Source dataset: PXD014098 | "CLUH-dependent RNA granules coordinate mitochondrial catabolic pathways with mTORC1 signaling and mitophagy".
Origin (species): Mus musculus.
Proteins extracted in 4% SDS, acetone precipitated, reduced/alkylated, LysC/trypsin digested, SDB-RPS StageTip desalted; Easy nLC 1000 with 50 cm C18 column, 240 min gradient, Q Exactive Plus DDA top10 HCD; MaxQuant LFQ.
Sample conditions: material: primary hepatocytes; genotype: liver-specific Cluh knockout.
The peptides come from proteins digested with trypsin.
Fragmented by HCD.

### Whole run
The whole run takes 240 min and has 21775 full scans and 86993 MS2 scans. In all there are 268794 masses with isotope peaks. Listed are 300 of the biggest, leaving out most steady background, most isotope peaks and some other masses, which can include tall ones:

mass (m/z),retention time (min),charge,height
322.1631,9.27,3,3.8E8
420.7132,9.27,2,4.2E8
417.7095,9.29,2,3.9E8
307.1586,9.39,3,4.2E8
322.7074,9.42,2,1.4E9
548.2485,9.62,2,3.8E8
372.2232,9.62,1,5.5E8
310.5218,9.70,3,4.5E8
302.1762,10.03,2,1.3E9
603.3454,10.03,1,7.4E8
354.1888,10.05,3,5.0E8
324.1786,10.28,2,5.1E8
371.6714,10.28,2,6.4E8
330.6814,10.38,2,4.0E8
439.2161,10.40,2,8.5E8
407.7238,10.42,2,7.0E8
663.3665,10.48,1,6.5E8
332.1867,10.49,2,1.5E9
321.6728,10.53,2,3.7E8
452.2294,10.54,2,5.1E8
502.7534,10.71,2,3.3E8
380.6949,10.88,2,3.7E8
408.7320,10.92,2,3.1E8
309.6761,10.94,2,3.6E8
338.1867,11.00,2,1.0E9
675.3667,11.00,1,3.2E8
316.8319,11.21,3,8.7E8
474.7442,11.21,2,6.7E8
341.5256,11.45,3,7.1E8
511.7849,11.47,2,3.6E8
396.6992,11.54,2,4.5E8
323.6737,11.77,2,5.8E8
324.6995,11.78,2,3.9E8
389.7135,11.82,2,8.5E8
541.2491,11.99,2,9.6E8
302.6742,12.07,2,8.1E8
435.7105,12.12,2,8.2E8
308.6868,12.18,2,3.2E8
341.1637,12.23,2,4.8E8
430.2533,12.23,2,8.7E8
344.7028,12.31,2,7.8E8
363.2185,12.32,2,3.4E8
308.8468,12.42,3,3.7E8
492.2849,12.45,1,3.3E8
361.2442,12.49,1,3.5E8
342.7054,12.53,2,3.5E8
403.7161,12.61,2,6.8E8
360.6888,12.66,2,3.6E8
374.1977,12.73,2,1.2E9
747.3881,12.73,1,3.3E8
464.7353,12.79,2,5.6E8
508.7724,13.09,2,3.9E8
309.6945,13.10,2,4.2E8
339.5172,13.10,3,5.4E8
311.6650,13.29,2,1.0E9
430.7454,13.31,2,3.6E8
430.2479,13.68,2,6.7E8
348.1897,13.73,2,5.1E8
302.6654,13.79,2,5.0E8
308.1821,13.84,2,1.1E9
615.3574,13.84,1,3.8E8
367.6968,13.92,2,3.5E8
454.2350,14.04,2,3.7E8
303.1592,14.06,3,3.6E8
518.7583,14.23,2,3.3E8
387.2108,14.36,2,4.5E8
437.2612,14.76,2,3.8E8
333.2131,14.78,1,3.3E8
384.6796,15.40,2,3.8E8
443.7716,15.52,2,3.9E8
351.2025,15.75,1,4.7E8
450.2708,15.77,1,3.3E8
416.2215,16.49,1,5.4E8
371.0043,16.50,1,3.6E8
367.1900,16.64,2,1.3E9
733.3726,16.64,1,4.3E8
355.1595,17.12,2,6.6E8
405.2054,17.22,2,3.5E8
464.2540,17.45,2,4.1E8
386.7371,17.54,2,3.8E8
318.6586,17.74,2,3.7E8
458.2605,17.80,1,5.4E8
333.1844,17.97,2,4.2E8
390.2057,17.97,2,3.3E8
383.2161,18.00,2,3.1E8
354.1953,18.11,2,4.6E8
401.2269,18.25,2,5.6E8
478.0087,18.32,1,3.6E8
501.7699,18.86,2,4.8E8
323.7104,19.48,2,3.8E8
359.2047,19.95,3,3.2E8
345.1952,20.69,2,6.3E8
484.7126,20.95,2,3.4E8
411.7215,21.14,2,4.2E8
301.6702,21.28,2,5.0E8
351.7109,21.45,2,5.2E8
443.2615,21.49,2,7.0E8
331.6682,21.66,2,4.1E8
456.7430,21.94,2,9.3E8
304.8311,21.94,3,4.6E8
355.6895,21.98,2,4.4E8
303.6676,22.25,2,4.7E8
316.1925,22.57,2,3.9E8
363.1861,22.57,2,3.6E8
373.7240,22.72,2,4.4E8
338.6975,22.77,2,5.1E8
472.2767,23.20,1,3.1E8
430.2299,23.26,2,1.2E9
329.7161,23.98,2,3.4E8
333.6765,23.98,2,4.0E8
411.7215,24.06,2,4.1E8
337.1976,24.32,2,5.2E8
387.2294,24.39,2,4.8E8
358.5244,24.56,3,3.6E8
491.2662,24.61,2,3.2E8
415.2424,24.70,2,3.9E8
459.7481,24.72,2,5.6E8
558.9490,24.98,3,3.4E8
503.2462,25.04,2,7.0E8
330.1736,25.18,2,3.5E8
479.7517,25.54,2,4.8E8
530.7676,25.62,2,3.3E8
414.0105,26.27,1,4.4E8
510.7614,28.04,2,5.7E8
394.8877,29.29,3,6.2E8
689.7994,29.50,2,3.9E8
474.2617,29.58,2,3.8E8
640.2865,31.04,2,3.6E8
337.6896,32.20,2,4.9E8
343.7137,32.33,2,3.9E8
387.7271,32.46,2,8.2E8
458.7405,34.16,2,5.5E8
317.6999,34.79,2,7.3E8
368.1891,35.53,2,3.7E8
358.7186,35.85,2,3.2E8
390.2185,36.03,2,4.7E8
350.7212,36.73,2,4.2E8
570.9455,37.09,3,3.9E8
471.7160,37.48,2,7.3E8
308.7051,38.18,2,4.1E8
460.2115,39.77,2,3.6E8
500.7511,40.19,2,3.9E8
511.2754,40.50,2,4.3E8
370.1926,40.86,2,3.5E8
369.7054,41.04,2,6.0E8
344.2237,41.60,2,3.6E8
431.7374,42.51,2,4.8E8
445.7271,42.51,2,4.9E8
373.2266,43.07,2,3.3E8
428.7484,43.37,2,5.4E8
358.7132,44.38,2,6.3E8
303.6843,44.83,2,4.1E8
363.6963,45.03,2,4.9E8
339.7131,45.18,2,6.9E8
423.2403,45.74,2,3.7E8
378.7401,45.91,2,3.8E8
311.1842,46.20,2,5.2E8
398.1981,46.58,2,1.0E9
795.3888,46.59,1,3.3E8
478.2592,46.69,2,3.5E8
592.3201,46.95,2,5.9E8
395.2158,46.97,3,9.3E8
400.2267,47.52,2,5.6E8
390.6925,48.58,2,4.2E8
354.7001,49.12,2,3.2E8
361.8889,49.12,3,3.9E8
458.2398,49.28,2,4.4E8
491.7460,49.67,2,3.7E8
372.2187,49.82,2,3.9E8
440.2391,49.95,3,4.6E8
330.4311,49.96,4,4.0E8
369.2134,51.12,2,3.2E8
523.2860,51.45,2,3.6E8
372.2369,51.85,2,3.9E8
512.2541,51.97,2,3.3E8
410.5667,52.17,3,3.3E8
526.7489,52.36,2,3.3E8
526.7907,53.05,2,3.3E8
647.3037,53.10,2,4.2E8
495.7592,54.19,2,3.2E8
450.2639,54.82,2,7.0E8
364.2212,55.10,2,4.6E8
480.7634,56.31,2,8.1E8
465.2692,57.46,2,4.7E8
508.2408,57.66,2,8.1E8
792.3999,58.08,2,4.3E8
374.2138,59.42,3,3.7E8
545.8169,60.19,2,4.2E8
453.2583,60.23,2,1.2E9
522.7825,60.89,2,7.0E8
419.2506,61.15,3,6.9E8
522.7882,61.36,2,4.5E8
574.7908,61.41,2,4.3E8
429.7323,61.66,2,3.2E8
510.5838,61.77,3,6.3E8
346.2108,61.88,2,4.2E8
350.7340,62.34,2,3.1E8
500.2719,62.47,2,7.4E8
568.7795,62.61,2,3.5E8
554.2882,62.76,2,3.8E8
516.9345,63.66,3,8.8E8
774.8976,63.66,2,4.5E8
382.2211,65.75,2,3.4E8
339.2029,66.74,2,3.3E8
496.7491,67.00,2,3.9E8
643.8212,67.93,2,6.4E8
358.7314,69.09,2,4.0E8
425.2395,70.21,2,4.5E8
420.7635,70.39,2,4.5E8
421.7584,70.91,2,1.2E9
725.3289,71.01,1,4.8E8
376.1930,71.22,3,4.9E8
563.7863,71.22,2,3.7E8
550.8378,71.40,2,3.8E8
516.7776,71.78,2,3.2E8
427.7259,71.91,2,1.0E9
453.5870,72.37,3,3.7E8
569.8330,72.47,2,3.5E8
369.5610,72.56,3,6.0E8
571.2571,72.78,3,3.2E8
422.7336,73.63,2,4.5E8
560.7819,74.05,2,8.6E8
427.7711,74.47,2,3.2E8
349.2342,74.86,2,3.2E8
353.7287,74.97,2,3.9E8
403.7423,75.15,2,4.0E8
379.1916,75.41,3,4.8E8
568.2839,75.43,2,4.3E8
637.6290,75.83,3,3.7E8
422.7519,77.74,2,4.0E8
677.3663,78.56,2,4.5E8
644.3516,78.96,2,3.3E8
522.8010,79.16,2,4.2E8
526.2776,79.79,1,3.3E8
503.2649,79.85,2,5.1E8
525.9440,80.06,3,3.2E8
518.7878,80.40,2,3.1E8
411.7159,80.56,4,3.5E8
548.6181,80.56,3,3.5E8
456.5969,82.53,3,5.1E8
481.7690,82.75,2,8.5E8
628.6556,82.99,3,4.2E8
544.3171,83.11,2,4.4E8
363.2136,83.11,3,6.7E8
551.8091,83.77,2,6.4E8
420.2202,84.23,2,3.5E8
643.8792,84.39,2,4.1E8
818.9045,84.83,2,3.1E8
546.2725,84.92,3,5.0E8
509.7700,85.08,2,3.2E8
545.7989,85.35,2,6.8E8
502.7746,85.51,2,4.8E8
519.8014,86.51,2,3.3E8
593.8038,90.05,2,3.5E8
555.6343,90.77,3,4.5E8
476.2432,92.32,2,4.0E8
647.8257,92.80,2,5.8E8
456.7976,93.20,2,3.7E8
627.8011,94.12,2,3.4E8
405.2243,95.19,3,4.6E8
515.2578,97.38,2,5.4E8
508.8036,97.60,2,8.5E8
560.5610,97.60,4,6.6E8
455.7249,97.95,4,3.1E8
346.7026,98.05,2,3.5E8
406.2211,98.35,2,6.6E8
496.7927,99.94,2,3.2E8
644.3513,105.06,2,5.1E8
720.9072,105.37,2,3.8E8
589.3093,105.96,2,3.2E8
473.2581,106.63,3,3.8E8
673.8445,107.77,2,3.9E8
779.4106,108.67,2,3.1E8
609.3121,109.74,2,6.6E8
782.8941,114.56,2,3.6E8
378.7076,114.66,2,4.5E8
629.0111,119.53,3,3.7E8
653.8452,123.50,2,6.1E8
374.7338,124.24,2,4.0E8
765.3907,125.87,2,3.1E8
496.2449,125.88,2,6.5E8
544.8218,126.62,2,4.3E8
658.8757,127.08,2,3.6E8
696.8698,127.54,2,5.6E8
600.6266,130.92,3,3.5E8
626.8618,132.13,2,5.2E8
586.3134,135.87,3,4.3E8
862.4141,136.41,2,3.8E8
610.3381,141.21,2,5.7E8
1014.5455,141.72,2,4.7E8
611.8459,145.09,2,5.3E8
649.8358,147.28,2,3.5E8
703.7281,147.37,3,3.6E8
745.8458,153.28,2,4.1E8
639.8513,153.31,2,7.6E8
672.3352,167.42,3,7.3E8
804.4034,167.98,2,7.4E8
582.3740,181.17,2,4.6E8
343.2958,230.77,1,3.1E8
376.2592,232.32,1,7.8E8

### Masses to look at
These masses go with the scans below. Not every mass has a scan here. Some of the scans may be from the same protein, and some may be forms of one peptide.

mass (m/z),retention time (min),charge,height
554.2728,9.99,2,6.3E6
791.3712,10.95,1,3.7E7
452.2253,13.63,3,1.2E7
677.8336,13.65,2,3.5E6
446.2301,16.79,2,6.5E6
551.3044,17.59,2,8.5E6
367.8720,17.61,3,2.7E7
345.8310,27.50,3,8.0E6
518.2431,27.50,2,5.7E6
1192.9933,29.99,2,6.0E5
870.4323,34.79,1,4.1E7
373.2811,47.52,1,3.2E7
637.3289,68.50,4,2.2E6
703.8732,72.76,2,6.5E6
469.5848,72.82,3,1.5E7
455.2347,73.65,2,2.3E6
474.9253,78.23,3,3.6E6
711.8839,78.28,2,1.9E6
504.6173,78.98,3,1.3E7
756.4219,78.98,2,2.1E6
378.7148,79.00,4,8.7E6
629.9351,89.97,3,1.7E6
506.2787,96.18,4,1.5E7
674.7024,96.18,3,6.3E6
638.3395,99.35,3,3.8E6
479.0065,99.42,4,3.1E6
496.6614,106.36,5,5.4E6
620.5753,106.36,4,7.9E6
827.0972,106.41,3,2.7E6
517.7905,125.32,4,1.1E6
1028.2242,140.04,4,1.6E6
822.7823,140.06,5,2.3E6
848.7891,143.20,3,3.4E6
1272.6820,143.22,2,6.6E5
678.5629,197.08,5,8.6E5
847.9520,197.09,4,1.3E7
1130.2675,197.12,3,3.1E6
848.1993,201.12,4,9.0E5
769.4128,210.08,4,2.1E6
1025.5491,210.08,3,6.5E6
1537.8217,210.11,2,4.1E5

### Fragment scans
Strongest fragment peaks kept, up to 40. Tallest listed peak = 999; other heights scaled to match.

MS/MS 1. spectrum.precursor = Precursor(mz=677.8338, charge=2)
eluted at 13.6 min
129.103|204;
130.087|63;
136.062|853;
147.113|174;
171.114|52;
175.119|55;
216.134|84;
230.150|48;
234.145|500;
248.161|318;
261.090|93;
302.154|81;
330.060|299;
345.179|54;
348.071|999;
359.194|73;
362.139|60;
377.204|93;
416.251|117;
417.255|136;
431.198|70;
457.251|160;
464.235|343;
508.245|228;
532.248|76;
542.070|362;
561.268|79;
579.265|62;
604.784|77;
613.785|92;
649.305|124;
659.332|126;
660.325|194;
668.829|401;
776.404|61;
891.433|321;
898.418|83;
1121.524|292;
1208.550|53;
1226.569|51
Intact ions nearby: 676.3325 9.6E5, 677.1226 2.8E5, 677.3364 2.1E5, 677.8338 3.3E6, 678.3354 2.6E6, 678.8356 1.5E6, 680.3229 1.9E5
Peak identities: [(129.103, "y1-H2O"), (130.087, "y1-NH3"), (147.113, "y1"), (216.134, "y2-H2O"), (234.145, "y2"), (345.179, "y3-H2O"), (457.251, "b4"), (464.235, "y4"), (561.268, "b10++"), (579.265, "y5"), (604.784, "b11++"), (613.785, "y11++"), (659.332, "b6-H2O"), (660.325, "y6-H2O"), (668.829, "precursor-H2O++"), (776.404, "b7"), (891.433, "b8"), (898.418, "y8"), (1121.524, "b10"), (1208.550, "b11"), (1226.569, "y11")]
Proposed peptides:
#1 KRGDGYVDTESK 99%
Protein: Selenoprotein W (Selenow, P63300)

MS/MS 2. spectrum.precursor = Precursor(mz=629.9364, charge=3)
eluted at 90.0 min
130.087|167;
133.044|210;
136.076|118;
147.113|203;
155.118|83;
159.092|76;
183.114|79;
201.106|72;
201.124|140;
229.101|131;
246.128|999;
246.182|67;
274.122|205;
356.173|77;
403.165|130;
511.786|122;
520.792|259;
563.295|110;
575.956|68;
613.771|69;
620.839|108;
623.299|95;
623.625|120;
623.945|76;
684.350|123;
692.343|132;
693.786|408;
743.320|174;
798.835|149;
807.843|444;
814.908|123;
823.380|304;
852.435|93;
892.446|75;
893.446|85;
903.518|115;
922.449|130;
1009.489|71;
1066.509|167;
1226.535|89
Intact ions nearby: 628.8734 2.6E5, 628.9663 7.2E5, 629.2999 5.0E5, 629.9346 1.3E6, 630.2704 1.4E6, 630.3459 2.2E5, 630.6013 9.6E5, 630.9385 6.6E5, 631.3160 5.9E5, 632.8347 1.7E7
Peak identities: [(130.087, "y1-NH3"), (133.044, "a1"), (147.113, "y1"), (246.128, "a2"), (274.122, "b2"), (403.165, "b3"), (563.295, "y4"), (613.771, "y10++"), (692.343, "y5"), (693.786, "y11++"), (743.320, "y12++"), (798.835, "y13-H2O++"), (807.843, "y13++"), (823.380, "y6"), (922.449, "y7"), (1009.489, "y8"), (1066.509, "y9"), (1226.535, "y10")]
Proposed peptides:
#1 C(cam)IEVC(cam)C(cam)GSVMEMREK 99%
Protein: Sodium/potassium-transporting ATPase subunit alpha-1 (Atp1a1, Q8VDN2)

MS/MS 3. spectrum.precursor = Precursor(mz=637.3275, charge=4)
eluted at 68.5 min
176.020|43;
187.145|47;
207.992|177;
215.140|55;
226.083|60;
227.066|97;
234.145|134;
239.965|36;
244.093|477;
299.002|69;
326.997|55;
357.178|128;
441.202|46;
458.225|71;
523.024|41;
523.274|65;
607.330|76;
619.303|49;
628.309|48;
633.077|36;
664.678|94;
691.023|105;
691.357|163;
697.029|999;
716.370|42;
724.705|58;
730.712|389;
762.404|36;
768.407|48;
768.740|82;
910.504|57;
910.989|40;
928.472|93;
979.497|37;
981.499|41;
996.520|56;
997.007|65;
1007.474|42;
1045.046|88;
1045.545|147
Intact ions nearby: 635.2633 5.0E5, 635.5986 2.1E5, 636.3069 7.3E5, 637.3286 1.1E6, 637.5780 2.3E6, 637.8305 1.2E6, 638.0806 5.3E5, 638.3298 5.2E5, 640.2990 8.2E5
Peak identities: [(187.145, "int(LT-CO)"), (215.140, "int(LT)"), (226.083, "b2-H2O"), (227.066, "b2-NH3"), (234.145, "y2"), (244.093, "b2"), (357.178, "b3"), (441.202, "b4-NH3"), (458.225, "b4"), (607.330, "y16+++"), (633.077, "precursor-NH3++++"), (664.678, "y18+++"), (697.029, "y19+++"), (730.712, "y20+++"), (768.407, "y21+++"), (768.740, "y21+++ isotope"), (996.520, "y18++"), (1045.046, "y19++"), (1045.545, "y19++ isotope")]
Proposed peptides:
#1 DQLTPGDGHHVNRVFRPGLSESK 90%
Protein: Heat shock 70 kDa protein 13 (Hspa13, Q8BM72)

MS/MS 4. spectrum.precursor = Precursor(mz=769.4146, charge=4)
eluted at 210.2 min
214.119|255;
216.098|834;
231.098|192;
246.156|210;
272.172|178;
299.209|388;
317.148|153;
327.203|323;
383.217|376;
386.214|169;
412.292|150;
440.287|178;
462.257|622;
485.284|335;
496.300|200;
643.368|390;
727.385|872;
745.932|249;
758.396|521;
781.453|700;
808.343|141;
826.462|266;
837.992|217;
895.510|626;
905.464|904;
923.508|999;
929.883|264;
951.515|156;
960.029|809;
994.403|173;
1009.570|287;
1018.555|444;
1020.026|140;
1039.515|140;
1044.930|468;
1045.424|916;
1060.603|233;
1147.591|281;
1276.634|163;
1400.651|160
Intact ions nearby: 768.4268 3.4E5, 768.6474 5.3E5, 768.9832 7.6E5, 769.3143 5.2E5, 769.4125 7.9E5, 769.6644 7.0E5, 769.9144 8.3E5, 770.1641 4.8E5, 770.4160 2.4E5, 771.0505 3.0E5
Peak identities: [(214.119, "b3"), (231.098, "int(ET)"), (272.172, "y2"), (299.209, "a4"), (327.203, "b4"), (386.214, "y3"), (412.292, "a5"), (440.287, "b5"), (462.257, "y8++"), (485.284, "y4"), (727.385, "y6"), (745.932, "y13++"), (781.453, "y14++"), (826.462, "y7"), (837.992, "y15++"), (895.510, "y16++"), (923.508, "y8"), (951.515, "y17-NH3++"), (960.029, "y17++"), (1009.570, "y18++"), (1020.026, "b20++"), (1039.515, "b11-H2O"), (1400.651, "b14")]
Proposed peptides:
#1 GVGIISEGNETVEDIAARLNIPVNQVNPR 99%
Protein: Sodium/potassium-transporting ATPase subunit alpha-1 (Atp1a1, Q8VDN2)

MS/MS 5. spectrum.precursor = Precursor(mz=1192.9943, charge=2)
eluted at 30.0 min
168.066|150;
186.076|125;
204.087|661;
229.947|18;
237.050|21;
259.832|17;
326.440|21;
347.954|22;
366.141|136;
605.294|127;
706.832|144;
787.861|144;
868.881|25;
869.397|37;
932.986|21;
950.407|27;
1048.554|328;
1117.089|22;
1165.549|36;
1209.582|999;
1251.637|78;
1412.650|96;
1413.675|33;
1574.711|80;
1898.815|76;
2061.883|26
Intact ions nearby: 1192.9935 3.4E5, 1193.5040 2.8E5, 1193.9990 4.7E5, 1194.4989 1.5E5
Peak identities: no assignments
Proposed peptides: unidentified

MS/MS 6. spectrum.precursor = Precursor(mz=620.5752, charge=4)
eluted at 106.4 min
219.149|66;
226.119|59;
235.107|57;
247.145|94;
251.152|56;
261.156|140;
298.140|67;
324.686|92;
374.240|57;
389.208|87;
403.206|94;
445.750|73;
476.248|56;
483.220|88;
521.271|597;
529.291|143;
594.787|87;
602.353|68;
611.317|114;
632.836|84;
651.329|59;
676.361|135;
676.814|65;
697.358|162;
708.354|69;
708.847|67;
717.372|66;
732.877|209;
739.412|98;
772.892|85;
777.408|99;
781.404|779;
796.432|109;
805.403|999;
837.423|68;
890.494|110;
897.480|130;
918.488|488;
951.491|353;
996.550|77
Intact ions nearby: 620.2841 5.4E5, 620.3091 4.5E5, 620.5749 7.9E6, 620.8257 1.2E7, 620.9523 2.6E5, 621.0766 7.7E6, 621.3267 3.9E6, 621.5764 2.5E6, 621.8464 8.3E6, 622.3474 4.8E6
Peak identities: [(219.149, "int(VF-CO)"), (247.145, "int(VF)"), (261.156, "y2"), (298.140, "int(PAE)"), (374.240, "y3"), (403.206, "b6++"), (476.248, "y8++"), (483.220, "int(PAENA)"), (521.271, "y14+++"), (529.291, "b4"), (602.353, "y5"), (611.317, "int(PAENAK)"), (632.836, "y11++"), (676.361, "b5"), (697.358, "y12++"), (717.372, "y6"), (732.877, "y13++"), (772.892, "y14-NH3++"), (777.408, "a6"), (781.404, "y14++"), (805.403, "b6"), (890.494, "a7"), (918.488, "b7"), (951.491, "y8")]
Proposed peptides:
#1 LRC(cam)VFELPAENAKPHDVEINK 99%
Protein: Vesicle-associated membrane protein-associated protein B (Vapb, Q9QY76)

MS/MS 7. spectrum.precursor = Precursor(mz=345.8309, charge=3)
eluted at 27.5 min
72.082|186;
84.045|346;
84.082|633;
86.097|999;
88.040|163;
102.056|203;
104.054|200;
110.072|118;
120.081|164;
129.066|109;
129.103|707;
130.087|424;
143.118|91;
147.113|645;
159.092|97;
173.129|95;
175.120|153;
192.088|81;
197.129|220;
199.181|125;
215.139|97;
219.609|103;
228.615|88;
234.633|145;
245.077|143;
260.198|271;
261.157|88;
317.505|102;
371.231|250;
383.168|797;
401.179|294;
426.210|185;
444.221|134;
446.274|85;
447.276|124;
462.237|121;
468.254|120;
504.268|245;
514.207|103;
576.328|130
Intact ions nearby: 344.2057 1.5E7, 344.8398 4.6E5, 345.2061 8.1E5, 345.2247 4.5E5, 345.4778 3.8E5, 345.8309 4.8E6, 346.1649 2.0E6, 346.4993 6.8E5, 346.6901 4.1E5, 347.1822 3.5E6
Peak identities: [(84.045, "immonium E-H2O"), (84.082, "immonium K-NH3"), (86.097, "immonium L/I"), (88.040, "immonium D"), (102.056, "a1"), (104.054, "immonium M"), (129.103, "y1-H2O"), (130.087, "y1-NH3"), (147.113, "y1"), (192.088, "b3-H2O++"), (245.077, "int(DE)"), (260.198, "y2"), (371.231, "y3-H2O"), (383.168, "b3-H2O"), (401.179, "b3"), (504.268, "y4"), (514.207, "b4-H2O")]
Proposed peptides:
#1 ERDMDELK 99%
Protein: Sodium/potassium-transporting ATPase subunit alpha-1 (Atp1a1, Q8VDN2)

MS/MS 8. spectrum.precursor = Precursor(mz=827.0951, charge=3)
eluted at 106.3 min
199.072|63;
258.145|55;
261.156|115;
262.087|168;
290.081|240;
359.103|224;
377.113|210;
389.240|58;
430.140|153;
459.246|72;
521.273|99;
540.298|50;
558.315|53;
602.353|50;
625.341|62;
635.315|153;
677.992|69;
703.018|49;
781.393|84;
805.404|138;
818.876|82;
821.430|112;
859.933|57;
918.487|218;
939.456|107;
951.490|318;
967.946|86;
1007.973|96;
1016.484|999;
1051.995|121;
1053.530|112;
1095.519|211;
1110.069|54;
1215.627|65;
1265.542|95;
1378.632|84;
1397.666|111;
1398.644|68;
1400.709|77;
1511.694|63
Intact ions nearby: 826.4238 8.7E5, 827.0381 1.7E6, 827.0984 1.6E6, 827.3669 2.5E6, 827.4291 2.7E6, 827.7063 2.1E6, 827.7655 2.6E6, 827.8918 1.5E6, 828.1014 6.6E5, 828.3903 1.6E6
Same neutral mass as scan 6, at another charge and at about the same time. Shared peaks include that scan's b6, b7, y2, y5 and y8.
Peak identities: [(261.156, "y2"), (540.298, "y9++"), (602.353, "y5"), (805.404, "b6"), (821.430, "precursor-NH3+++"), (918.487, "b7"), (951.490, "y8"), (1053.530, "b18++"), (1110.069, "b19++"), (1215.627, "b10"), (1400.709, "b12")]
Proposed peptides:
#1 LRC(cam)VFELPAENAKPHDVEINK 90%
Protein: Vesicle-associated membrane protein-associated protein B (Vapb, Q9QY76)

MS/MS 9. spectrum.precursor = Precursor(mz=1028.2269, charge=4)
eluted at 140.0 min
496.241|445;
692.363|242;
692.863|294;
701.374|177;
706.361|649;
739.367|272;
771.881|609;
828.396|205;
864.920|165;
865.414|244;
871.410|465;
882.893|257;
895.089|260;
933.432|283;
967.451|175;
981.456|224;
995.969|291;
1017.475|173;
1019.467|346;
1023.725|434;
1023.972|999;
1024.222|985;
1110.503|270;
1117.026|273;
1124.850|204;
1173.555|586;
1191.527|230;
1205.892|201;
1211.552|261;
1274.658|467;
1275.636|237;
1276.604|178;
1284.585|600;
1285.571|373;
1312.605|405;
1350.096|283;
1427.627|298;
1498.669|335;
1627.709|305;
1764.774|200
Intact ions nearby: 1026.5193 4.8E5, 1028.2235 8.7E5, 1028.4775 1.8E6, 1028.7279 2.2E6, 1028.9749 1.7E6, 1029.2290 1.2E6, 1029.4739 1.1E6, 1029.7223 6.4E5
Peak identities: [(496.241, "y4"), (706.361, "b13++"), (739.367, "y7"), (771.881, "b14++"), (828.396, "b21+++"), (864.920, "b15++"), (871.410, "b22+++"), (882.893, "y16++"), (895.089, "b23+++"), (933.432, "b24+++"), (981.456, "y9"), (995.969, "b17++"), (1023.725, "precursor-H2O++++"), (1023.972, "precursor-NH3++++"), (1024.222, "precursor-NH3++++ isotope"), (1110.503, "y10"), (1117.026, "b19++"), (1173.555, "b20++"), (1191.527, "y21++"), (1211.552, "y11"), (1274.658, "b12"), (1284.585, "y22++"), (1312.605, "y12"), (1350.096, "y23++"), (1427.627, "y13"), (1498.669, "y14"), (1627.709, "y15"), (1764.774, "y16")]
Proposed peptides:
#1 TGTLTQNRMTVAHMWFDNQIHEADTTENQSGVSFDK 90%
Protein: Sodium/potassium-transporting ATPase subunit alpha-1 (Atp1a1, Q8VDN2)

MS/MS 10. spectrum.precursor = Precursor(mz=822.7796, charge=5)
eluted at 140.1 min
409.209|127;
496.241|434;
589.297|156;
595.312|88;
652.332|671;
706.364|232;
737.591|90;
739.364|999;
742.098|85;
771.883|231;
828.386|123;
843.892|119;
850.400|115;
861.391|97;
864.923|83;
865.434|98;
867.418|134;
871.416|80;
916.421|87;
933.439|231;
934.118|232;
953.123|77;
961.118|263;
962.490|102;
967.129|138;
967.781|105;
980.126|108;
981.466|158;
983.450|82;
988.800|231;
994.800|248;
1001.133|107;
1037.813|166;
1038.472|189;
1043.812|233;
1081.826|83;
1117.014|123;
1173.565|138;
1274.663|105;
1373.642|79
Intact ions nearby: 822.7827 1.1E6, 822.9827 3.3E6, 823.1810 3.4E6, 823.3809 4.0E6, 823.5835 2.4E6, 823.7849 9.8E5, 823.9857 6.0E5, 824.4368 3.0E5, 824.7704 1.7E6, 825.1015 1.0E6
The same neutral mass as scan 9, at another charge and at about the same time. Recurring here: that scan's b15++, b19++, b20++, b22+++, b24+++, y4, y7 and y9.
Peak identities: [(409.209, "y3"), (496.241, "y4"), (595.312, "y5"), (652.332, "y6"), (706.364, "b13++"), (739.364, "y7"), (771.883, "b14++"), (850.400, "y8-NH3"), (864.923, "b15++"), (867.418, "y8"), (871.416, "b22+++"), (933.439, "b24+++"), (981.466, "y9"), (1043.812, "b27+++"), (1081.826, "b28+++"), (1117.014, "b19++"), (1173.565, "b20++"), (1274.663, "b12")]
Proposed peptides:
#1 TGTLTQNRMTVAHMWFDNQIHEADTTENQSGVSFDK 90%
Protein: Sodium/potassium-transporting ATPase subunit alpha-1 (Atp1a1, Q8VDN2)

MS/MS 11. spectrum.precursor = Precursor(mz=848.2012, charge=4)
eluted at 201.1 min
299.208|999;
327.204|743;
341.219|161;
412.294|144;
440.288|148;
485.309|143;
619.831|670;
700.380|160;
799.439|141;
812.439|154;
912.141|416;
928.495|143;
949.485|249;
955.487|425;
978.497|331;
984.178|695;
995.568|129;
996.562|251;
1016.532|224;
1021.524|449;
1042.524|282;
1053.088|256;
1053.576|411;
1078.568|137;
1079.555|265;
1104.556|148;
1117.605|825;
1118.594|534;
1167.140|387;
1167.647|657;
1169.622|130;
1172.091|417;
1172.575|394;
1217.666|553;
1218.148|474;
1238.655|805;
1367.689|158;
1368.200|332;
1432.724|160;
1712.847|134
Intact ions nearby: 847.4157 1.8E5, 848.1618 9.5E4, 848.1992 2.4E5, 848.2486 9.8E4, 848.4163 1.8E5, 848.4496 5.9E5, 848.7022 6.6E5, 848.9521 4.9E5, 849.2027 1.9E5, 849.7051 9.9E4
Compared with scan 4, this peptide measures about 315.15 Da heavier. The peaks in common include that scan's b4 and b5. Shifted by that mass, divided by the ion's charge: that scan's y6 to 1042.524 (y9 here), y8 to 1238.655 (y11 here), y8++ to 619.831 (y11++ here), y15++ to 995.568 (y18++ here), y16++ to 1053.088 (y19++ here).
Peak identities: [(299.208, "a4"), (327.204, "b4"), (341.219, "int(LNI)"), (412.294, "a5"), (440.288, "b5"), (619.831, "y11++"), (700.380, "y6"), (799.439, "y7"), (912.141, "y25+++"), (928.495, "y8"), (984.178, "y27+++"), (995.568, "y18++"), (1042.524, "y9"), (1053.088, "y19++"), (1078.568, "y30+++"), (1117.605, "y20++"), (1167.140, "y21++"), (1167.647, "y21++ isotope"), (1217.666, "y22++"), (1238.655, "y11"), (1367.689, "y25++"), (1368.200, "y25++ isotope")]
Proposed peptides:
#1 GVGIISEGNETVEDIAARLNIPVNQ(deam)VNPRDAK 75%
#2 GVGIISEGNETVEDIAARLNIPVN(deam)QVNPRDAK 10%
Protein: Sodium/potassium-transporting ATPase subunit alpha-1 (Atp1a1, Q8VDN2)

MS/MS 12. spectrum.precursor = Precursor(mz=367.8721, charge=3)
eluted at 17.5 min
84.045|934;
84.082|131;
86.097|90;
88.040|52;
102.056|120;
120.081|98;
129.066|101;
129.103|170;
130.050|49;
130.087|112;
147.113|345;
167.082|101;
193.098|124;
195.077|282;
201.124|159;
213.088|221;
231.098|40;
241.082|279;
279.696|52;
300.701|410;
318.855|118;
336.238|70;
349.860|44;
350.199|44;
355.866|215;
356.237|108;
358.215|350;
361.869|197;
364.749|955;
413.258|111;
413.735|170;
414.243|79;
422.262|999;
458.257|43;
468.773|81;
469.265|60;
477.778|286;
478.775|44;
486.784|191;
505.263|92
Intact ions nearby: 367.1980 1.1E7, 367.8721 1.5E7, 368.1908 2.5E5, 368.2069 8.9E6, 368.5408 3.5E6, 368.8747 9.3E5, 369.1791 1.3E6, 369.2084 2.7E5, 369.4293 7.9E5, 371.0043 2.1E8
Peak identities: [(84.045, "immonium E-H2O"), (84.082, "immonium K-NH3"), (86.097, "immonium L/I"), (88.040, "immonium D"), (102.056, "a1"), (129.103, "y1-H2O"), (130.087, "y1-NH3"), (147.113, "y1"), (231.098, "a2"), (241.082, "b2-H2O"), (279.696, "y4++"), (336.238, "y5++"), (356.237, "y6-NH3++"), (361.869, "precursor-H2O+++"), (364.749, "y6++"), (413.258, "y7-H2O++"), (422.262, "y7++"), (477.778, "y8-H2O++"), (486.784, "y8++")]
Proposed peptides:
#1 EEDGLRVRK 99%
Protein: Vesicle-associated membrane protein-associated protein B (Vapb, Q9QY76)

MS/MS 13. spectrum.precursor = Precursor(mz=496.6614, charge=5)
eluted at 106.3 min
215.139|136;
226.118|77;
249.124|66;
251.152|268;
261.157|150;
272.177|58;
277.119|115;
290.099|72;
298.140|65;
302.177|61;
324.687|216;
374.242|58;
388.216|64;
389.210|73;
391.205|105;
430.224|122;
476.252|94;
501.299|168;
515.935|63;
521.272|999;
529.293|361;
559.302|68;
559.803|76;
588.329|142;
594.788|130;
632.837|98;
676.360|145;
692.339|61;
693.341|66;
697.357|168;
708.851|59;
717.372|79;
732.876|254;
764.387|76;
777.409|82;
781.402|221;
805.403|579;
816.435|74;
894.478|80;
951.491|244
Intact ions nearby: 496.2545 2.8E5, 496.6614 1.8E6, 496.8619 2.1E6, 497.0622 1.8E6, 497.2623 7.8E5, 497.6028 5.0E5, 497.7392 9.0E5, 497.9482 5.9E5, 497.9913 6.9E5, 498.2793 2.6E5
The same neutral mass as scan 6, in a different charge state and at about the same time. The peaks in common include that scan's y6, y8, y8++, y11++, y12++, y13++, y14++ and y14+++.
Peak identities: [(249.124, "int(FE-CO)"), (261.157, "y2"), (277.119, "int(FE)"), (298.140, "int(PAE)"), (374.242, "y3"), (430.224, "b3"), (476.252, "y8++"), (501.299, "a4"), (521.272, "y14+++"), (529.293, "b4"), (632.837, "y11++"), (676.360, "b5"), (692.339, "b12-NH3++"), (697.357, "y12++"), (717.372, "y6"), (732.876, "y13++"), (777.409, "a6"), (781.402, "y14++"), (805.403, "b6"), (951.491, "y8")]
Proposed peptides:
#1 LRC(cam)VFELPAENAKPHDVEINK 99%
Protein: Vesicle-associated membrane protein-associated protein B (Vapb, Q9QY76)

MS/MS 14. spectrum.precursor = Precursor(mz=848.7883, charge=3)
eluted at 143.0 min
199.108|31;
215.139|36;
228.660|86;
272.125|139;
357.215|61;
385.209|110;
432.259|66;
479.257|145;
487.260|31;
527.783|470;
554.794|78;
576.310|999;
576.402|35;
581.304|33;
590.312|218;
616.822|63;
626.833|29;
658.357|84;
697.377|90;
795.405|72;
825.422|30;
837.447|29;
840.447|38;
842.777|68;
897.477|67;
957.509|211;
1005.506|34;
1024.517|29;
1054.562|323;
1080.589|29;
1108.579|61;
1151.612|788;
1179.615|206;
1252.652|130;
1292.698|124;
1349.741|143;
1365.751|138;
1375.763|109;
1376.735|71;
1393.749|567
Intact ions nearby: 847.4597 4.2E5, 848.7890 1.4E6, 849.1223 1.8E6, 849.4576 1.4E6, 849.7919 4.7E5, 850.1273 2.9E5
Peak identities: [(199.108, "int(TP)"), (215.139, "int(LT)"), (272.125, "b3"), (357.215, "a4"), (385.209, "b4"), (432.259, "y3"), (479.257, "y8++"), (527.783, "y9++"), (554.794, "b11++"), (576.310, "y10++"), (581.304, "b12-H2O++"), (590.312, "b12++"), (626.833, "y11++"), (658.357, "y5"), (697.377, "b14++"), (842.777, "precursor-H2O+++"), (897.477, "b9"), (957.509, "y8"), (1054.562, "y9"), (1080.589, "y20++"), (1108.579, "b11"), (1151.612, "y10"), (1179.615, "b12"), (1252.652, "y11"), (1292.698, "b13"), (1365.751, "y12"), (1393.749, "b14")]
Proposed peptides:
#1 AAEILARDGPNALTPPPTTPEWVK 99%
Protein: Sodium/potassium-transporting ATPase subunit alpha-1 (Atp1a1, Q8VDN2)

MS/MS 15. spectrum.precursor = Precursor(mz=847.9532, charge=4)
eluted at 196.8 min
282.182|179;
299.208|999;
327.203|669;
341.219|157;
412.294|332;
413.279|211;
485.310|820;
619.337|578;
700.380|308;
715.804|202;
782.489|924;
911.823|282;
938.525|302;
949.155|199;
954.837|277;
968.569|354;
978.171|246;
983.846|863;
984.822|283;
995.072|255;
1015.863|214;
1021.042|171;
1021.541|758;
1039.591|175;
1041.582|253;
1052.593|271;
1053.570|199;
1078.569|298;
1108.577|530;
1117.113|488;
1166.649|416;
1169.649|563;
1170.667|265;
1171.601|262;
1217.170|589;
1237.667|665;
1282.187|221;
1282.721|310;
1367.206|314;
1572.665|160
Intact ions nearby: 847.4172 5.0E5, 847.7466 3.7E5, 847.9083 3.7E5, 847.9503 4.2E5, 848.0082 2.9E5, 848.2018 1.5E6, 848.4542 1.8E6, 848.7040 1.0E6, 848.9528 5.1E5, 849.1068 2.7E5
Relative to scan 4, the neutral mass is about 314.15 Da heavier. The peaks in common include that scan's b4. Moved by the same mass, divided by the ion's charge: that scan's y3 to 700.380 (y6 here), y8 to 1237.667 (y11 here), y8++ to 619.337 (y11++ here), y14++ to 938.525 (y17++ here), y15++ to 995.072 (y18++ here).
Peak identities: [(299.208, "a4"), (327.203, "b4"), (341.219, "int(LNI)"), (619.337, "y11++"), (700.380, "y6"), (911.823, "y25+++"), (938.525, "y17++"), (954.837, "y26+++"), (983.846, "y27+++"), (995.072, "y18++"), (1021.541, "y28+++"), (1052.593, "y19++"), (1108.577, "y20-NH3++"), (1117.113, "y20++"), (1166.649, "y21++"), (1217.170, "y22++"), (1237.667, "y11"), (1367.206, "y25++")]
Proposed peptides:
#1 GVGIISEGNETVEDIAARLNIPVNQVNPRDAK 90%
Protein: Sodium/potassium-transporting ATPase subunit alpha-1 (Atp1a1, Q8VDN2)

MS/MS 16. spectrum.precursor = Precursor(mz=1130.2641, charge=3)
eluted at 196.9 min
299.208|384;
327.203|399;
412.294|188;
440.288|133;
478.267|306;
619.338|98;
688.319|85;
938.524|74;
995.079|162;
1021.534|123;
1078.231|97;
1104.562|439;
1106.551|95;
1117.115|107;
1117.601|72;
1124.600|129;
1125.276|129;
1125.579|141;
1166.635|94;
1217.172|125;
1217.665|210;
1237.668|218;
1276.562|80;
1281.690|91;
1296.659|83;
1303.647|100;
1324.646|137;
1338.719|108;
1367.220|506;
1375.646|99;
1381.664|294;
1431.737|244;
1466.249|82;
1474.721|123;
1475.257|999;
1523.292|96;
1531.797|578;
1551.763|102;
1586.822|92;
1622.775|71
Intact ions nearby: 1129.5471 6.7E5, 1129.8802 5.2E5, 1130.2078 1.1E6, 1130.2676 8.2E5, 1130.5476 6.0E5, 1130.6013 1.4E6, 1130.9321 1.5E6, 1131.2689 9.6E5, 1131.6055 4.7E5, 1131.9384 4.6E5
Same neutral mass as scan 15, in a different charge state and at about the same time. Recurring here: that scan's y11, y11++, y17++, y18++, y20++, y21++, y22++ and y25++.
Peak identities: [(299.208, "a4"), (327.203, "b4"), (412.294, "a5"), (440.288, "b5"), (619.338, "y11++"), (938.524, "y17++"), (995.079, "y18++"), (1078.231, "y30+++"), (1117.115, "y20++"), (1124.600, "precursor-NH3+++"), (1166.635, "y21++"), (1217.172, "y22++"), (1217.665, "y22++ isotope"), (1237.668, "y11"), (1281.690, "y23++"), (1338.719, "y24++"), (1367.220, "y25++"), (1431.737, "y26++"), (1466.249, "y27-H2O++"), (1475.257, "y27++"), (1523.292, "y28-NH3++"), (1531.797, "y28++")]
Proposed peptides:
#1 GVGIISEGNETVEDIAARLNIPVNQVNPRDAK 90%
Protein: Sodium/potassium-transporting ATPase subunit alpha-1 (Atp1a1, Q8VDN2)

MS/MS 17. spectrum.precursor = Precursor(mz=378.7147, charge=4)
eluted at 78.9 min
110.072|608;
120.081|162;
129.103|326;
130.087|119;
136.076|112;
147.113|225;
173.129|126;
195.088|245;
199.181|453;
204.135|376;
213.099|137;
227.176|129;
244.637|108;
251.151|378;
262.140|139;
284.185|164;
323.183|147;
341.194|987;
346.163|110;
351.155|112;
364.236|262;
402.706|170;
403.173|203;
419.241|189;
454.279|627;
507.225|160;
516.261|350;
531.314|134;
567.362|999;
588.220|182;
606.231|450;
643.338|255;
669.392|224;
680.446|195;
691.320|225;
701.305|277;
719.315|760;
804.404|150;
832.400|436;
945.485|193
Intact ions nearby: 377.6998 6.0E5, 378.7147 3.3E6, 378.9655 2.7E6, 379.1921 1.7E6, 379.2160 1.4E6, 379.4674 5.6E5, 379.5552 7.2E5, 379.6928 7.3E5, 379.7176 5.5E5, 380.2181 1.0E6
Peak identities: [(110.072, "immonium H"), (129.103, "y1-H2O"), (130.087, "y1-NH3"), (147.113, "y1"), (195.088, "int(HG)"), (199.181, "a2"), (204.135, "y2"), (227.176, "b2"), (251.151, "int(LH)"), (284.185, "y5++"), (323.183, "y3-H2O"), (341.194, "y3"), (364.236, "int(LLH)"), (454.279, "y4"), (567.362, "y5"), (643.338, "y11++"), (680.446, "y6"), (804.404, "a7"), (832.400, "b7"), (945.485, "b8")]
Proposed peptides:
#1 ILDRC(cam)SSILLHGK 99%
Protein: Sodium/potassium-transporting ATPase subunit alpha-1 (Atp1a1, Q8VDN2)

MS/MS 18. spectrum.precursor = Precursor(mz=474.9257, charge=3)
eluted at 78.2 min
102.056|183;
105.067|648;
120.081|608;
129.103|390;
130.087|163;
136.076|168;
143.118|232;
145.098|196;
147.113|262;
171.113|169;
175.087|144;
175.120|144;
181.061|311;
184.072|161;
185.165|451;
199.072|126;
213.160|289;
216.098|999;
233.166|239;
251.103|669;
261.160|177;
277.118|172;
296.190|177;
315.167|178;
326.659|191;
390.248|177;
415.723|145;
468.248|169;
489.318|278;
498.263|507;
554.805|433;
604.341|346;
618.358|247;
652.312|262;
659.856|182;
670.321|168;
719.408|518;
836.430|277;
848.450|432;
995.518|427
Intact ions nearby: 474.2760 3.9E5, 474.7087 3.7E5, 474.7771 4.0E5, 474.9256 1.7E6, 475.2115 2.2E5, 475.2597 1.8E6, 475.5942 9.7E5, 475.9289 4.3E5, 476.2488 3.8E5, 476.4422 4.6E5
Peak identities: [(102.056, "immonium E"), (120.081, "immonium F"), (129.103, "y1-H2O"), (130.087, "y1-NH3"), (147.113, "y1"), (185.165, "int(VL-CO)"), (199.072, "b2-NH3"), (213.160, "int(VL)"), (216.098, "b2"), (233.166, "int(LF-CO)"), (261.160, "int(LF)"), (277.118, "int(FE)"), (315.167, "b3"), (390.248, "y3"), (415.723, "y7-H2O++"), (489.318, "y4"), (498.263, "y8++"), (554.805, "y9++"), (604.341, "y10++"), (618.358, "y5"), (659.856, "y11-NH3++"), (719.408, "y6"), (848.450, "y7"), (995.518, "y8")]
Proposed peptides:
#1 SQVLFETEVSRK 99%
Protein: Heat shock 70 kDa protein 13 (Hspa13, Q8BM72)

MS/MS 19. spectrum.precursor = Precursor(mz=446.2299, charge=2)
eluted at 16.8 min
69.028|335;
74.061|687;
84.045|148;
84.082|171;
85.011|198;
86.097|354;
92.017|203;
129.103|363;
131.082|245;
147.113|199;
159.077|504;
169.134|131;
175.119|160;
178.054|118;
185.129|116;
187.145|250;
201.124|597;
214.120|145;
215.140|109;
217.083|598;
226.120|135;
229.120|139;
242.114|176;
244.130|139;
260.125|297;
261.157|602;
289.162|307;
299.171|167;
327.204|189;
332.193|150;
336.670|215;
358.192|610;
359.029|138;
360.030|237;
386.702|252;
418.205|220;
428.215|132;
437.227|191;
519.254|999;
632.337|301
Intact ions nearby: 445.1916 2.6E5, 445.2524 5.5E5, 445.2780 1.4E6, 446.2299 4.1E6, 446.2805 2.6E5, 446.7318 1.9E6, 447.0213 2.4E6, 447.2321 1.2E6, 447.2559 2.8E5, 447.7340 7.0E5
Peak identities: [(74.061, "a1"), (86.097, "immonium L/I"), (131.082, "a2"), (159.077, "b2"), (175.119, "y1"), (187.145, "int(TL-CO)"), (215.140, "int(TL)"), (242.114, "b3-H2O"), (260.125, "b3"), (289.162, "y2"), (358.192, "y6-H2O++"), (386.702, "y7-H2O++"), (418.205, "y3"), (437.227, "precursor-H2O++"), (519.254, "y4"), (632.337, "y5")]
Proposed peptides:
#1 TGTLTQ(deam)NR 90%
#2 TGTLTQN(deam)R 5%
Protein: Sodium/potassium-transporting ATPase subunit alpha-1 (Atp1a1, Q8VDN2) (or a close relative)

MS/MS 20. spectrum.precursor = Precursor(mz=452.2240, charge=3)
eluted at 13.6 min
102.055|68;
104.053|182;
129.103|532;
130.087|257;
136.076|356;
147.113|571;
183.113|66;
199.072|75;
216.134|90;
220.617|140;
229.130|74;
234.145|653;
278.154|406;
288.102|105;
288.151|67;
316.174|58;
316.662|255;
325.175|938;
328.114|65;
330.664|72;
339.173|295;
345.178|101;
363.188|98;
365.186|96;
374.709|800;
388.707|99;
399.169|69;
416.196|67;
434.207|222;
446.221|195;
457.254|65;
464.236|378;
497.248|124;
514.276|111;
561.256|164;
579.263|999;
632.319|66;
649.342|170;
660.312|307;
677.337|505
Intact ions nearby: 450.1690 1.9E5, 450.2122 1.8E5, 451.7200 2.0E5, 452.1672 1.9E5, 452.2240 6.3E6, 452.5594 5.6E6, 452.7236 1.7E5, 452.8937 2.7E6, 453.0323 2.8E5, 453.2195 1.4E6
Same neutral mass as scan 1, in a different charge state and at about the same time. Shared peaks include that scan's b4, y1, y2, y4 and y5.
Peak identities: [(102.055, "immonium E"), (129.103, "y1-H2O"), (130.087, "y1-NH3"), (136.076, "immonium Y"), (147.113, "y1"), (216.134, "y2-H2O"), (220.617, "b4-NH3++"), (229.130, "b4++"), (234.145, "y2"), (339.173, "b6++"), (345.178, "y3-H2O"), (363.188, "y3"), (388.707, "b7++"), (446.221, "b8++"), (457.254, "b4"), (464.236, "y4"), (497.248, "b5-NH3"), (514.276, "b5"), (579.263, "y5"), (649.342, "a6"), (660.312, "b6-NH3"), (677.337, "b6")]
Proposed peptides:
#1 KRGDGYVDTESK 99%
Protein: Selenoprotein W (Selenow, P63300)

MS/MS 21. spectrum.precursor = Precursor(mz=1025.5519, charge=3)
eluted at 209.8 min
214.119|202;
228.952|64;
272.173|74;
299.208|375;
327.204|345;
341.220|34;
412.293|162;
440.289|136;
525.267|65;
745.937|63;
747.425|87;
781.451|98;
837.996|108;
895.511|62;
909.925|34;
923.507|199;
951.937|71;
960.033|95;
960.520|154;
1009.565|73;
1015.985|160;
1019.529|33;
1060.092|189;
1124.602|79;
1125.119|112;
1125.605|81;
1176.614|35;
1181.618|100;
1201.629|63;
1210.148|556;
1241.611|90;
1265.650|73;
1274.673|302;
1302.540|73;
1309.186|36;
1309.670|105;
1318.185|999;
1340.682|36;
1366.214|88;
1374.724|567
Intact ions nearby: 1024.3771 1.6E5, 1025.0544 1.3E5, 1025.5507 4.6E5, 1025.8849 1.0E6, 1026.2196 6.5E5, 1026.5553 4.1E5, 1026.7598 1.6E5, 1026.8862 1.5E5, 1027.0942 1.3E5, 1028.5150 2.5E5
The same neutral mass as scan 4, in a different charge state and at about the same time. Recurring here: that scan's y2, y8, y13++, y14++, y15++, y16++, y17++ and y18++.
Peak identities: [(214.119, "b3"), (272.173, "y2"), (299.208, "a4"), (327.204, "b4"), (341.220, "int(LNI)"), (412.293, "a5"), (440.289, "b5"), (745.937, "y13++"), (781.451, "y14++"), (837.996, "y15++"), (895.511, "y16++"), (923.507, "y8"), (960.033, "y17++"), (1009.565, "y18++"), (1060.092, "y19++"), (1124.602, "y20++"), (1181.618, "y21++"), (1201.629, "y22-NH3++"), (1210.148, "y22++"), (1265.650, "y23-H2O++"), (1274.673, "y23++"), (1309.186, "y24-H2O++"), (1309.670, "y24-NH3++"), (1318.185, "y24++"), (1366.214, "y25-NH3++"), (1374.724, "y25++")]
Proposed peptides:
#1 GVGIISEGNETVEDIAARLNIPVNQVNPR 99%
Protein: Sodium/potassium-transporting ATPase subunit alpha-1 (Atp1a1, Q8VDN2)

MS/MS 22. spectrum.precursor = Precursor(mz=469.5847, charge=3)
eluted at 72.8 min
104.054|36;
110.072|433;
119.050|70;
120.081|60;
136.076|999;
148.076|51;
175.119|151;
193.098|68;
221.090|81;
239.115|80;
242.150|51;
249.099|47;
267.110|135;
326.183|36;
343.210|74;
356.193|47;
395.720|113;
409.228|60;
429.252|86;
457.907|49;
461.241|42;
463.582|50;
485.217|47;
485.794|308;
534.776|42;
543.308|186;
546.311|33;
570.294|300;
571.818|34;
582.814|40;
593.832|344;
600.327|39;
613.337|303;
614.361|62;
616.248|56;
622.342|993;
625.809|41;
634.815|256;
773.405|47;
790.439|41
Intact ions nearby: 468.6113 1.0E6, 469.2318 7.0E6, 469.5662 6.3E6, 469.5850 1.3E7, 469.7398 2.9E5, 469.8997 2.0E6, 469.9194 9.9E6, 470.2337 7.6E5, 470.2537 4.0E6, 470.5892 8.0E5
Peak identities: [(136.076, "immonium Y"), (175.119, "y1"), (193.098, "a2"), (221.090, "b2"), (326.183, "y3-NH3"), (343.210, "y3"), (429.252, "y8++"), (463.582, "precursor-H2O+++"), (485.794, "y9++"), (543.308, "y10++"), (593.832, "y11++"), (613.337, "y12-H2O++"), (614.361, "y6"), (622.342, "y12++")]
Proposed peptides:
#1 YGTDLSRGLTPAR 99%
Protein: Sodium/potassium-transporting ATPase subunit alpha-1 (Atp1a1, Q8VDN2)

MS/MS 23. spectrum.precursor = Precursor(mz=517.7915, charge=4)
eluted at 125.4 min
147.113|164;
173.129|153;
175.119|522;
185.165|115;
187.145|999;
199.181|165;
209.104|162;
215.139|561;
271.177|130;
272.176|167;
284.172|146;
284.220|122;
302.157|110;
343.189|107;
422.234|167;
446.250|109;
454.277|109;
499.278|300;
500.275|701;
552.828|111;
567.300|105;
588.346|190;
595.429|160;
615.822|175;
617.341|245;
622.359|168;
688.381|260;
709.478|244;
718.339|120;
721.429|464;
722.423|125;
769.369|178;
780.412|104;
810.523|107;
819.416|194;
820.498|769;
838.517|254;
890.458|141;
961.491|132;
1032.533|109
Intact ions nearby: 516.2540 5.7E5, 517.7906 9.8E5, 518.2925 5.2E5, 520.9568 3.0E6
Peak identities: [(147.113, "y1"), (199.181, "a2"), (284.172, "y2"), (454.277, "y4"), (567.300, "y11++"), (595.429, "b5"), (615.822, "y12++"), (617.341, "y5"), (688.381, "y6"), (709.478, "b6"), (810.523, "a7"), (819.416, "y7"), (820.498, "b7-H2O"), (838.517, "b7"), (890.458, "y8"), (961.491, "y9"), (1032.533, "y10")]
Proposed peptides:
#1 ILRVINEPTAAAMAYGLHK 99%
Protein: Heat shock 70 kDa protein 13 (Hspa13, Q8BM72)

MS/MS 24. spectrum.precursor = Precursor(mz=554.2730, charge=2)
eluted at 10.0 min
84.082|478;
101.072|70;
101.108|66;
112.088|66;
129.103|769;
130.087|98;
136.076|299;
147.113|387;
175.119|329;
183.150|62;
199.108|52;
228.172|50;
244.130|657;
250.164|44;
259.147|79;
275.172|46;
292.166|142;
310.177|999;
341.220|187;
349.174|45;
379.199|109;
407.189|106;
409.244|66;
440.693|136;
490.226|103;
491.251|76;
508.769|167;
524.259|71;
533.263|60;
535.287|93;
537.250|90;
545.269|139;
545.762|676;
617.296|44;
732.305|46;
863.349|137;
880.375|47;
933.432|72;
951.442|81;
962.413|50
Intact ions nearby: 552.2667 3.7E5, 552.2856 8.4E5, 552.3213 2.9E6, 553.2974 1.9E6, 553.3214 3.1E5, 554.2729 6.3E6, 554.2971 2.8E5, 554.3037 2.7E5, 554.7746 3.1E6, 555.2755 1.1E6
Peak identities: no assignments
Proposed peptides: none found

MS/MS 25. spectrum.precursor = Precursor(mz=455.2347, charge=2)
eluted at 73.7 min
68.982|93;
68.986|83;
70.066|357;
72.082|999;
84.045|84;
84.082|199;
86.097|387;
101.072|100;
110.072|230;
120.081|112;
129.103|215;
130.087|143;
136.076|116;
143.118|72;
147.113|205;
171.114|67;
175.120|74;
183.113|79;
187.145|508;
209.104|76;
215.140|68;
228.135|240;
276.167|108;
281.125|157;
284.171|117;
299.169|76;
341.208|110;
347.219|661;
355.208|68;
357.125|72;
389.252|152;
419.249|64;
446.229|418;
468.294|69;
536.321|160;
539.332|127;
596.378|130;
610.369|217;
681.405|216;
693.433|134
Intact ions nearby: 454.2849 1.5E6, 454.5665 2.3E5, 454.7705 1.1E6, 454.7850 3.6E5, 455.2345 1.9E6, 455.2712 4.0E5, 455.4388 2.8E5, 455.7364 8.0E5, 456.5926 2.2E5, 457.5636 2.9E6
Peak identities: [(84.045, "immonium Q-NH3"), (86.097, "immonium L/I"), (101.072, "a1"), (120.081, "immonium F"), (175.120, "y1"), (276.167, "y2"), (357.125, "b4-NH3"), (389.252, "y3"), (446.229, "precursor-H2O++"), (536.321, "y4")]
Proposed peptides:
#1 QGGMFLTR 99%
Protein: Heat shock 70 kDa protein 13 (Hspa13, Q8BM72)

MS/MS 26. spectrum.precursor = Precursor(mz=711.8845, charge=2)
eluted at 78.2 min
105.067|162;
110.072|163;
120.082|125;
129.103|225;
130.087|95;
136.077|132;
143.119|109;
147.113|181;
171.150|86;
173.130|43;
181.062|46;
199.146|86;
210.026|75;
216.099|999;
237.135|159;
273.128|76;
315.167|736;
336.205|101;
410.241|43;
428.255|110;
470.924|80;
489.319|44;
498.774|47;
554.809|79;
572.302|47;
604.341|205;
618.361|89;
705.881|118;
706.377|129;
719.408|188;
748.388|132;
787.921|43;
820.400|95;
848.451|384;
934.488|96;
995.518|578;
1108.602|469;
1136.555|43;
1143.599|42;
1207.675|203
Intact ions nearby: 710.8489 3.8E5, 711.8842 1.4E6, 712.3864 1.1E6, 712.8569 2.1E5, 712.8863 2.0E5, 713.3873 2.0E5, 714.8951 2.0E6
The same neutral mass as scan 18, at another charge and at about the same time. Shared peaks include that scan's y1, y4, y5, y6, y7, y8, y9++ and y10++.
Peak identities: [(120.082, "immonium F"), (129.103, "y1-H2O"), (130.087, "y1-NH3"), (147.113, "y1"), (216.099, "b2"), (315.167, "b3"), (410.241, "b4-H2O"), (428.255, "b4"), (489.319, "y4"), (554.809, "y9++"), (604.341, "y10++"), (618.361, "y5"), (719.408, "y6"), (848.451, "y7"), (995.518, "y8"), (1108.602, "y9"), (1207.675, "y10")]
Proposed peptides:
#1 SQVLFETEVSRK 99%
Protein: Heat shock 70 kDa protein 13 (Hspa13, Q8BM72)

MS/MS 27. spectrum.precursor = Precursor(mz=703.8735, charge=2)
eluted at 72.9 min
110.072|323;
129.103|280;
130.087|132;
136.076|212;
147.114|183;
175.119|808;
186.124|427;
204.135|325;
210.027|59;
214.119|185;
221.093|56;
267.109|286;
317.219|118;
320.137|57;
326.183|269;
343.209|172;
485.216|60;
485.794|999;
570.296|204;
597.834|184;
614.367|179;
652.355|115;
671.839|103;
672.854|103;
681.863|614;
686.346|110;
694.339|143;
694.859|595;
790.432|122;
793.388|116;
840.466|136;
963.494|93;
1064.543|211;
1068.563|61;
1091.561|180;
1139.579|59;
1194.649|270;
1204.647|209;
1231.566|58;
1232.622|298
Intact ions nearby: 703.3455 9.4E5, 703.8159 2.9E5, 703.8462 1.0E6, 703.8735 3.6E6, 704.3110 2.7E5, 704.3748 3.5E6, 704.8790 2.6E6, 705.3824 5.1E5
The same neutral mass as scan 22, in a different charge state and at about the same time. Recurring here: scan 22's b2, y1, y3, y6 and y9++.
Peak identities: [(136.076, "immonium Y"), (175.119, "y1"), (221.093, "b2"), (326.183, "y3-NH3"), (343.209, "y3"), (485.794, "y9++"), (614.367, "y6"), (793.388, "b7"), (840.466, "y8-NH3"), (963.494, "b9"), (1064.543, "b10"), (1232.622, "b12")]
Proposed peptides:
#1 YGTDLSRGLTPAR 99%
Protein: Sodium/potassium-transporting ATPase subunit alpha-1 (Atp1a1, Q8VDN2)

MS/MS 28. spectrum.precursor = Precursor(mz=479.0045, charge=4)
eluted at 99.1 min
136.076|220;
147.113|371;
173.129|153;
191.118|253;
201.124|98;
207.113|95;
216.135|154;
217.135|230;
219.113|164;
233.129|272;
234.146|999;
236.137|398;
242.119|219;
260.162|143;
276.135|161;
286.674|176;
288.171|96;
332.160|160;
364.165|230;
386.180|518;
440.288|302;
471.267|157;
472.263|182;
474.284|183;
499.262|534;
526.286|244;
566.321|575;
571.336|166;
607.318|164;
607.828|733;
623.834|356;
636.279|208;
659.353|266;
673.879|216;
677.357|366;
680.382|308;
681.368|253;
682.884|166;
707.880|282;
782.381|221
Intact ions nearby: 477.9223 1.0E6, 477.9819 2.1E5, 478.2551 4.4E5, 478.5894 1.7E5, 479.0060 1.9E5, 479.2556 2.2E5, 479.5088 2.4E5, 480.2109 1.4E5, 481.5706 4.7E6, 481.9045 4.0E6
Peak identities: [(147.113, "y1"), (364.165, "y3"), (386.180, "b4"), (471.267, "a5"), (499.262, "b5"), (526.286, "b10++"), (566.321, "y10++"), (623.834, "y11++"), (636.279, "y6"), (659.353, "y12++"), (673.879, "b13-H2O++"), (682.884, "b13++"), (707.880, "y13++"), (782.381, "b8")]
Proposed peptides:
#1 GGDRIPADLRIISANGC(cam)K 99%
Protein: Sodium/potassium-transporting ATPase subunit alpha-1 (Atp1a1, Q8VDN2)

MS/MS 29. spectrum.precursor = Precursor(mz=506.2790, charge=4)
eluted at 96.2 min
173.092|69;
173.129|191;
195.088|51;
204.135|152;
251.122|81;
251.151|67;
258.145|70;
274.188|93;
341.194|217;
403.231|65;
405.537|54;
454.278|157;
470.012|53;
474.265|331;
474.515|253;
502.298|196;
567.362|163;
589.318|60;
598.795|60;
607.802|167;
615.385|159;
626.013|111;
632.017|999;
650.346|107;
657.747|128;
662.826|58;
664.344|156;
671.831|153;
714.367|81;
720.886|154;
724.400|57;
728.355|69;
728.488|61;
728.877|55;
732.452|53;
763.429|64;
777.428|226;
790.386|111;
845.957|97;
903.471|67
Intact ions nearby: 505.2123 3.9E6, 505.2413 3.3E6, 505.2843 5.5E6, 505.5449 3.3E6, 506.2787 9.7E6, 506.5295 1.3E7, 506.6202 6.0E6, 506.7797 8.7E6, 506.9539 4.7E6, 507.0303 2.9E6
Relative to scan 17, the neutral mass is about 510.26 Da heavier. Recurring here: scan 17's y2, y3, y4 and y5.
Peak identities: [(204.135, "y2"), (341.194, "y3"), (454.278, "y4"), (474.265, "y16++++"), (474.515, "y16++++ isotope"), (567.362, "y5"), (632.017, "y16+++"), (662.826, "b12-H2O++"), (671.831, "b12++"), (724.400, "int(PERILD)")]
Proposed peptides:
#1 GAPERILDRC(cam)SSILLHGK 90%
Protein: Sodium/potassium-transporting ATPase subunit alpha-1 (Atp1a1, Q8VDN2)
Likely also present: YSRPGTQLLVEVR (3+), giving y2 274.188, y3 403.231, y4 502.298, y5 615.385, b7 790.386, b8 903.471

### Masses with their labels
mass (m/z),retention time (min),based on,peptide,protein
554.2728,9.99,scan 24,unknown,-
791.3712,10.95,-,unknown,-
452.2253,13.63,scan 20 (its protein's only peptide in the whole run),KRGDGYVDTESK,Selenow (rests on one peptide)
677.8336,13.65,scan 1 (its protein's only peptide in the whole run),KRGDGYVDTESK,Selenow (rests on one peptide)
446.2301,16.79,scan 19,TGTLTQ(deam)NR (site uncertain),Atp1a1 (or a close relative)
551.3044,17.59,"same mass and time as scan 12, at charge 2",EEDGLRVRK,Vapb
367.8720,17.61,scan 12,EEDGLRVRK,Vapb
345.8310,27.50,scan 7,ERDMDELK,Atp1a1
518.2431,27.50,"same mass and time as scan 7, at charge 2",ERDMDELK,Atp1a1
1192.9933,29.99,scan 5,unknown,-
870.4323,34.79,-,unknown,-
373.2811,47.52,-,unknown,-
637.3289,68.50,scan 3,DQLTPGDGHHVNRVFRPGLSESK,Hspa13
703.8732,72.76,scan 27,YGTDLSRGLTPAR,Atp1a1
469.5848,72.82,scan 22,YGTDLSRGLTPAR,Atp1a1
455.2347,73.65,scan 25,QGGMFLTR,Hspa13
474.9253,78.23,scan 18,SQVLFETEVSRK,Hspa13
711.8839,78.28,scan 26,SQVLFETEVSRK,Hspa13
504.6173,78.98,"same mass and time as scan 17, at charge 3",ILDRC(cam)SSILLHGK,Atp1a1
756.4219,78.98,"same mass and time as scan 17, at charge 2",ILDRC(cam)SSILLHGK,Atp1a1
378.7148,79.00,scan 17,ILDRC(cam)SSILLHGK,Atp1a1
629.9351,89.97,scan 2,C(cam)IEVC(cam)C(cam)GSVMEMREK,Atp1a1
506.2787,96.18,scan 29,GAPERILDRC(cam)SSILLHGK,Atp1a1
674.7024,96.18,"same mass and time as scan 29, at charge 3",GAPERILDRC(cam)SSILLHGK,Atp1a1
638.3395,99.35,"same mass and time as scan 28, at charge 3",GGDRIPADLRIISANGC(cam)K,Atp1a1
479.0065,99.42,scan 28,GGDRIPADLRIISANGC(cam)K,Atp1a1
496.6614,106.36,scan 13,LRC(cam)VFELPAENAKPHDVEINK,Vapb
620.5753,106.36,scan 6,LRC(cam)VFELPAENAKPHDVEINK,Vapb
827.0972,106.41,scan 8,LRC(cam)VFELPAENAKPHDVEINK,Vapb
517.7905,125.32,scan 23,ILRVINEPTAAAMAYGLHK,Hspa13
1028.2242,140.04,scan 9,TGTLTQNRMTVAHMWFDNQIHEADTTENQSGVSFDK,Atp1a1
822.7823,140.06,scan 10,TGTLTQNRMTVAHMWFDNQIHEADTTENQSGVSFDK,Atp1a1
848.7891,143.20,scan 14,AAEILARDGPNALTPPPTTPEWVK,Atp1a1
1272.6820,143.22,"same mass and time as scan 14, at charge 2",AAEILARDGPNALTPPPTTPEWVK,Atp1a1
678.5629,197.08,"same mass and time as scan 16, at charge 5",GVGIISEGNETVEDIAARLNIPVNQVNPRDAK,Atp1a1
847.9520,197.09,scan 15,GVGIISEGNETVEDIAARLNIPVNQVNPRDAK,Atp1a1
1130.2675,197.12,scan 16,GVGIISEGNETVEDIAARLNIPVNQVNPRDAK,Atp1a1
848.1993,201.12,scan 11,GVGIISEGNETVEDIAARLNIPVNQ(deam)VNPRDAK (site uncertain),Atp1a1
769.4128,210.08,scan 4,GVGIISEGNETVEDIAARLNIPVNQVNPR,Atp1a1
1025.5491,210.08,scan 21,GVGIISEGNETVEDIAARLNIPVNQVNPR,Atp1a1
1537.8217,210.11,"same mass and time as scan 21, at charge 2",GVGIISEGNETVEDIAARLNIPVNQVNPR,Atp1a1

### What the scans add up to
- Scans 2, 4, 7, 9, 10, 11, 14, 15, 16, 17, 19, 21, 22, 27, 28 and 29: 11 peptides of Sodium/potassium-transporting ATPase subunit alpha-1 (Atp1a1, Q8VDN2). These scans cover residues 29-36, 55-91, 195-212, 378-413, 459-473, 509-526 and 630-661 of its 1023 residues. 1 of the peptides could also come from a close relative.
- Scans 3, 18, 23, 25 and 26: 4 peptides of Heat shock 70 kDa protein 13 (Hspa13, Q8BM72). These scans cover residues 197-215, 239-246, 331-353 and 357-368 of its 471 residues.
- Scans 6, 8, 12 and 13: 2 peptides of Vesicle-associated membrane protein-associated protein B (Vapb, Q9QY76). These scans cover residues 119-139 and 192-200 of its 243 residues.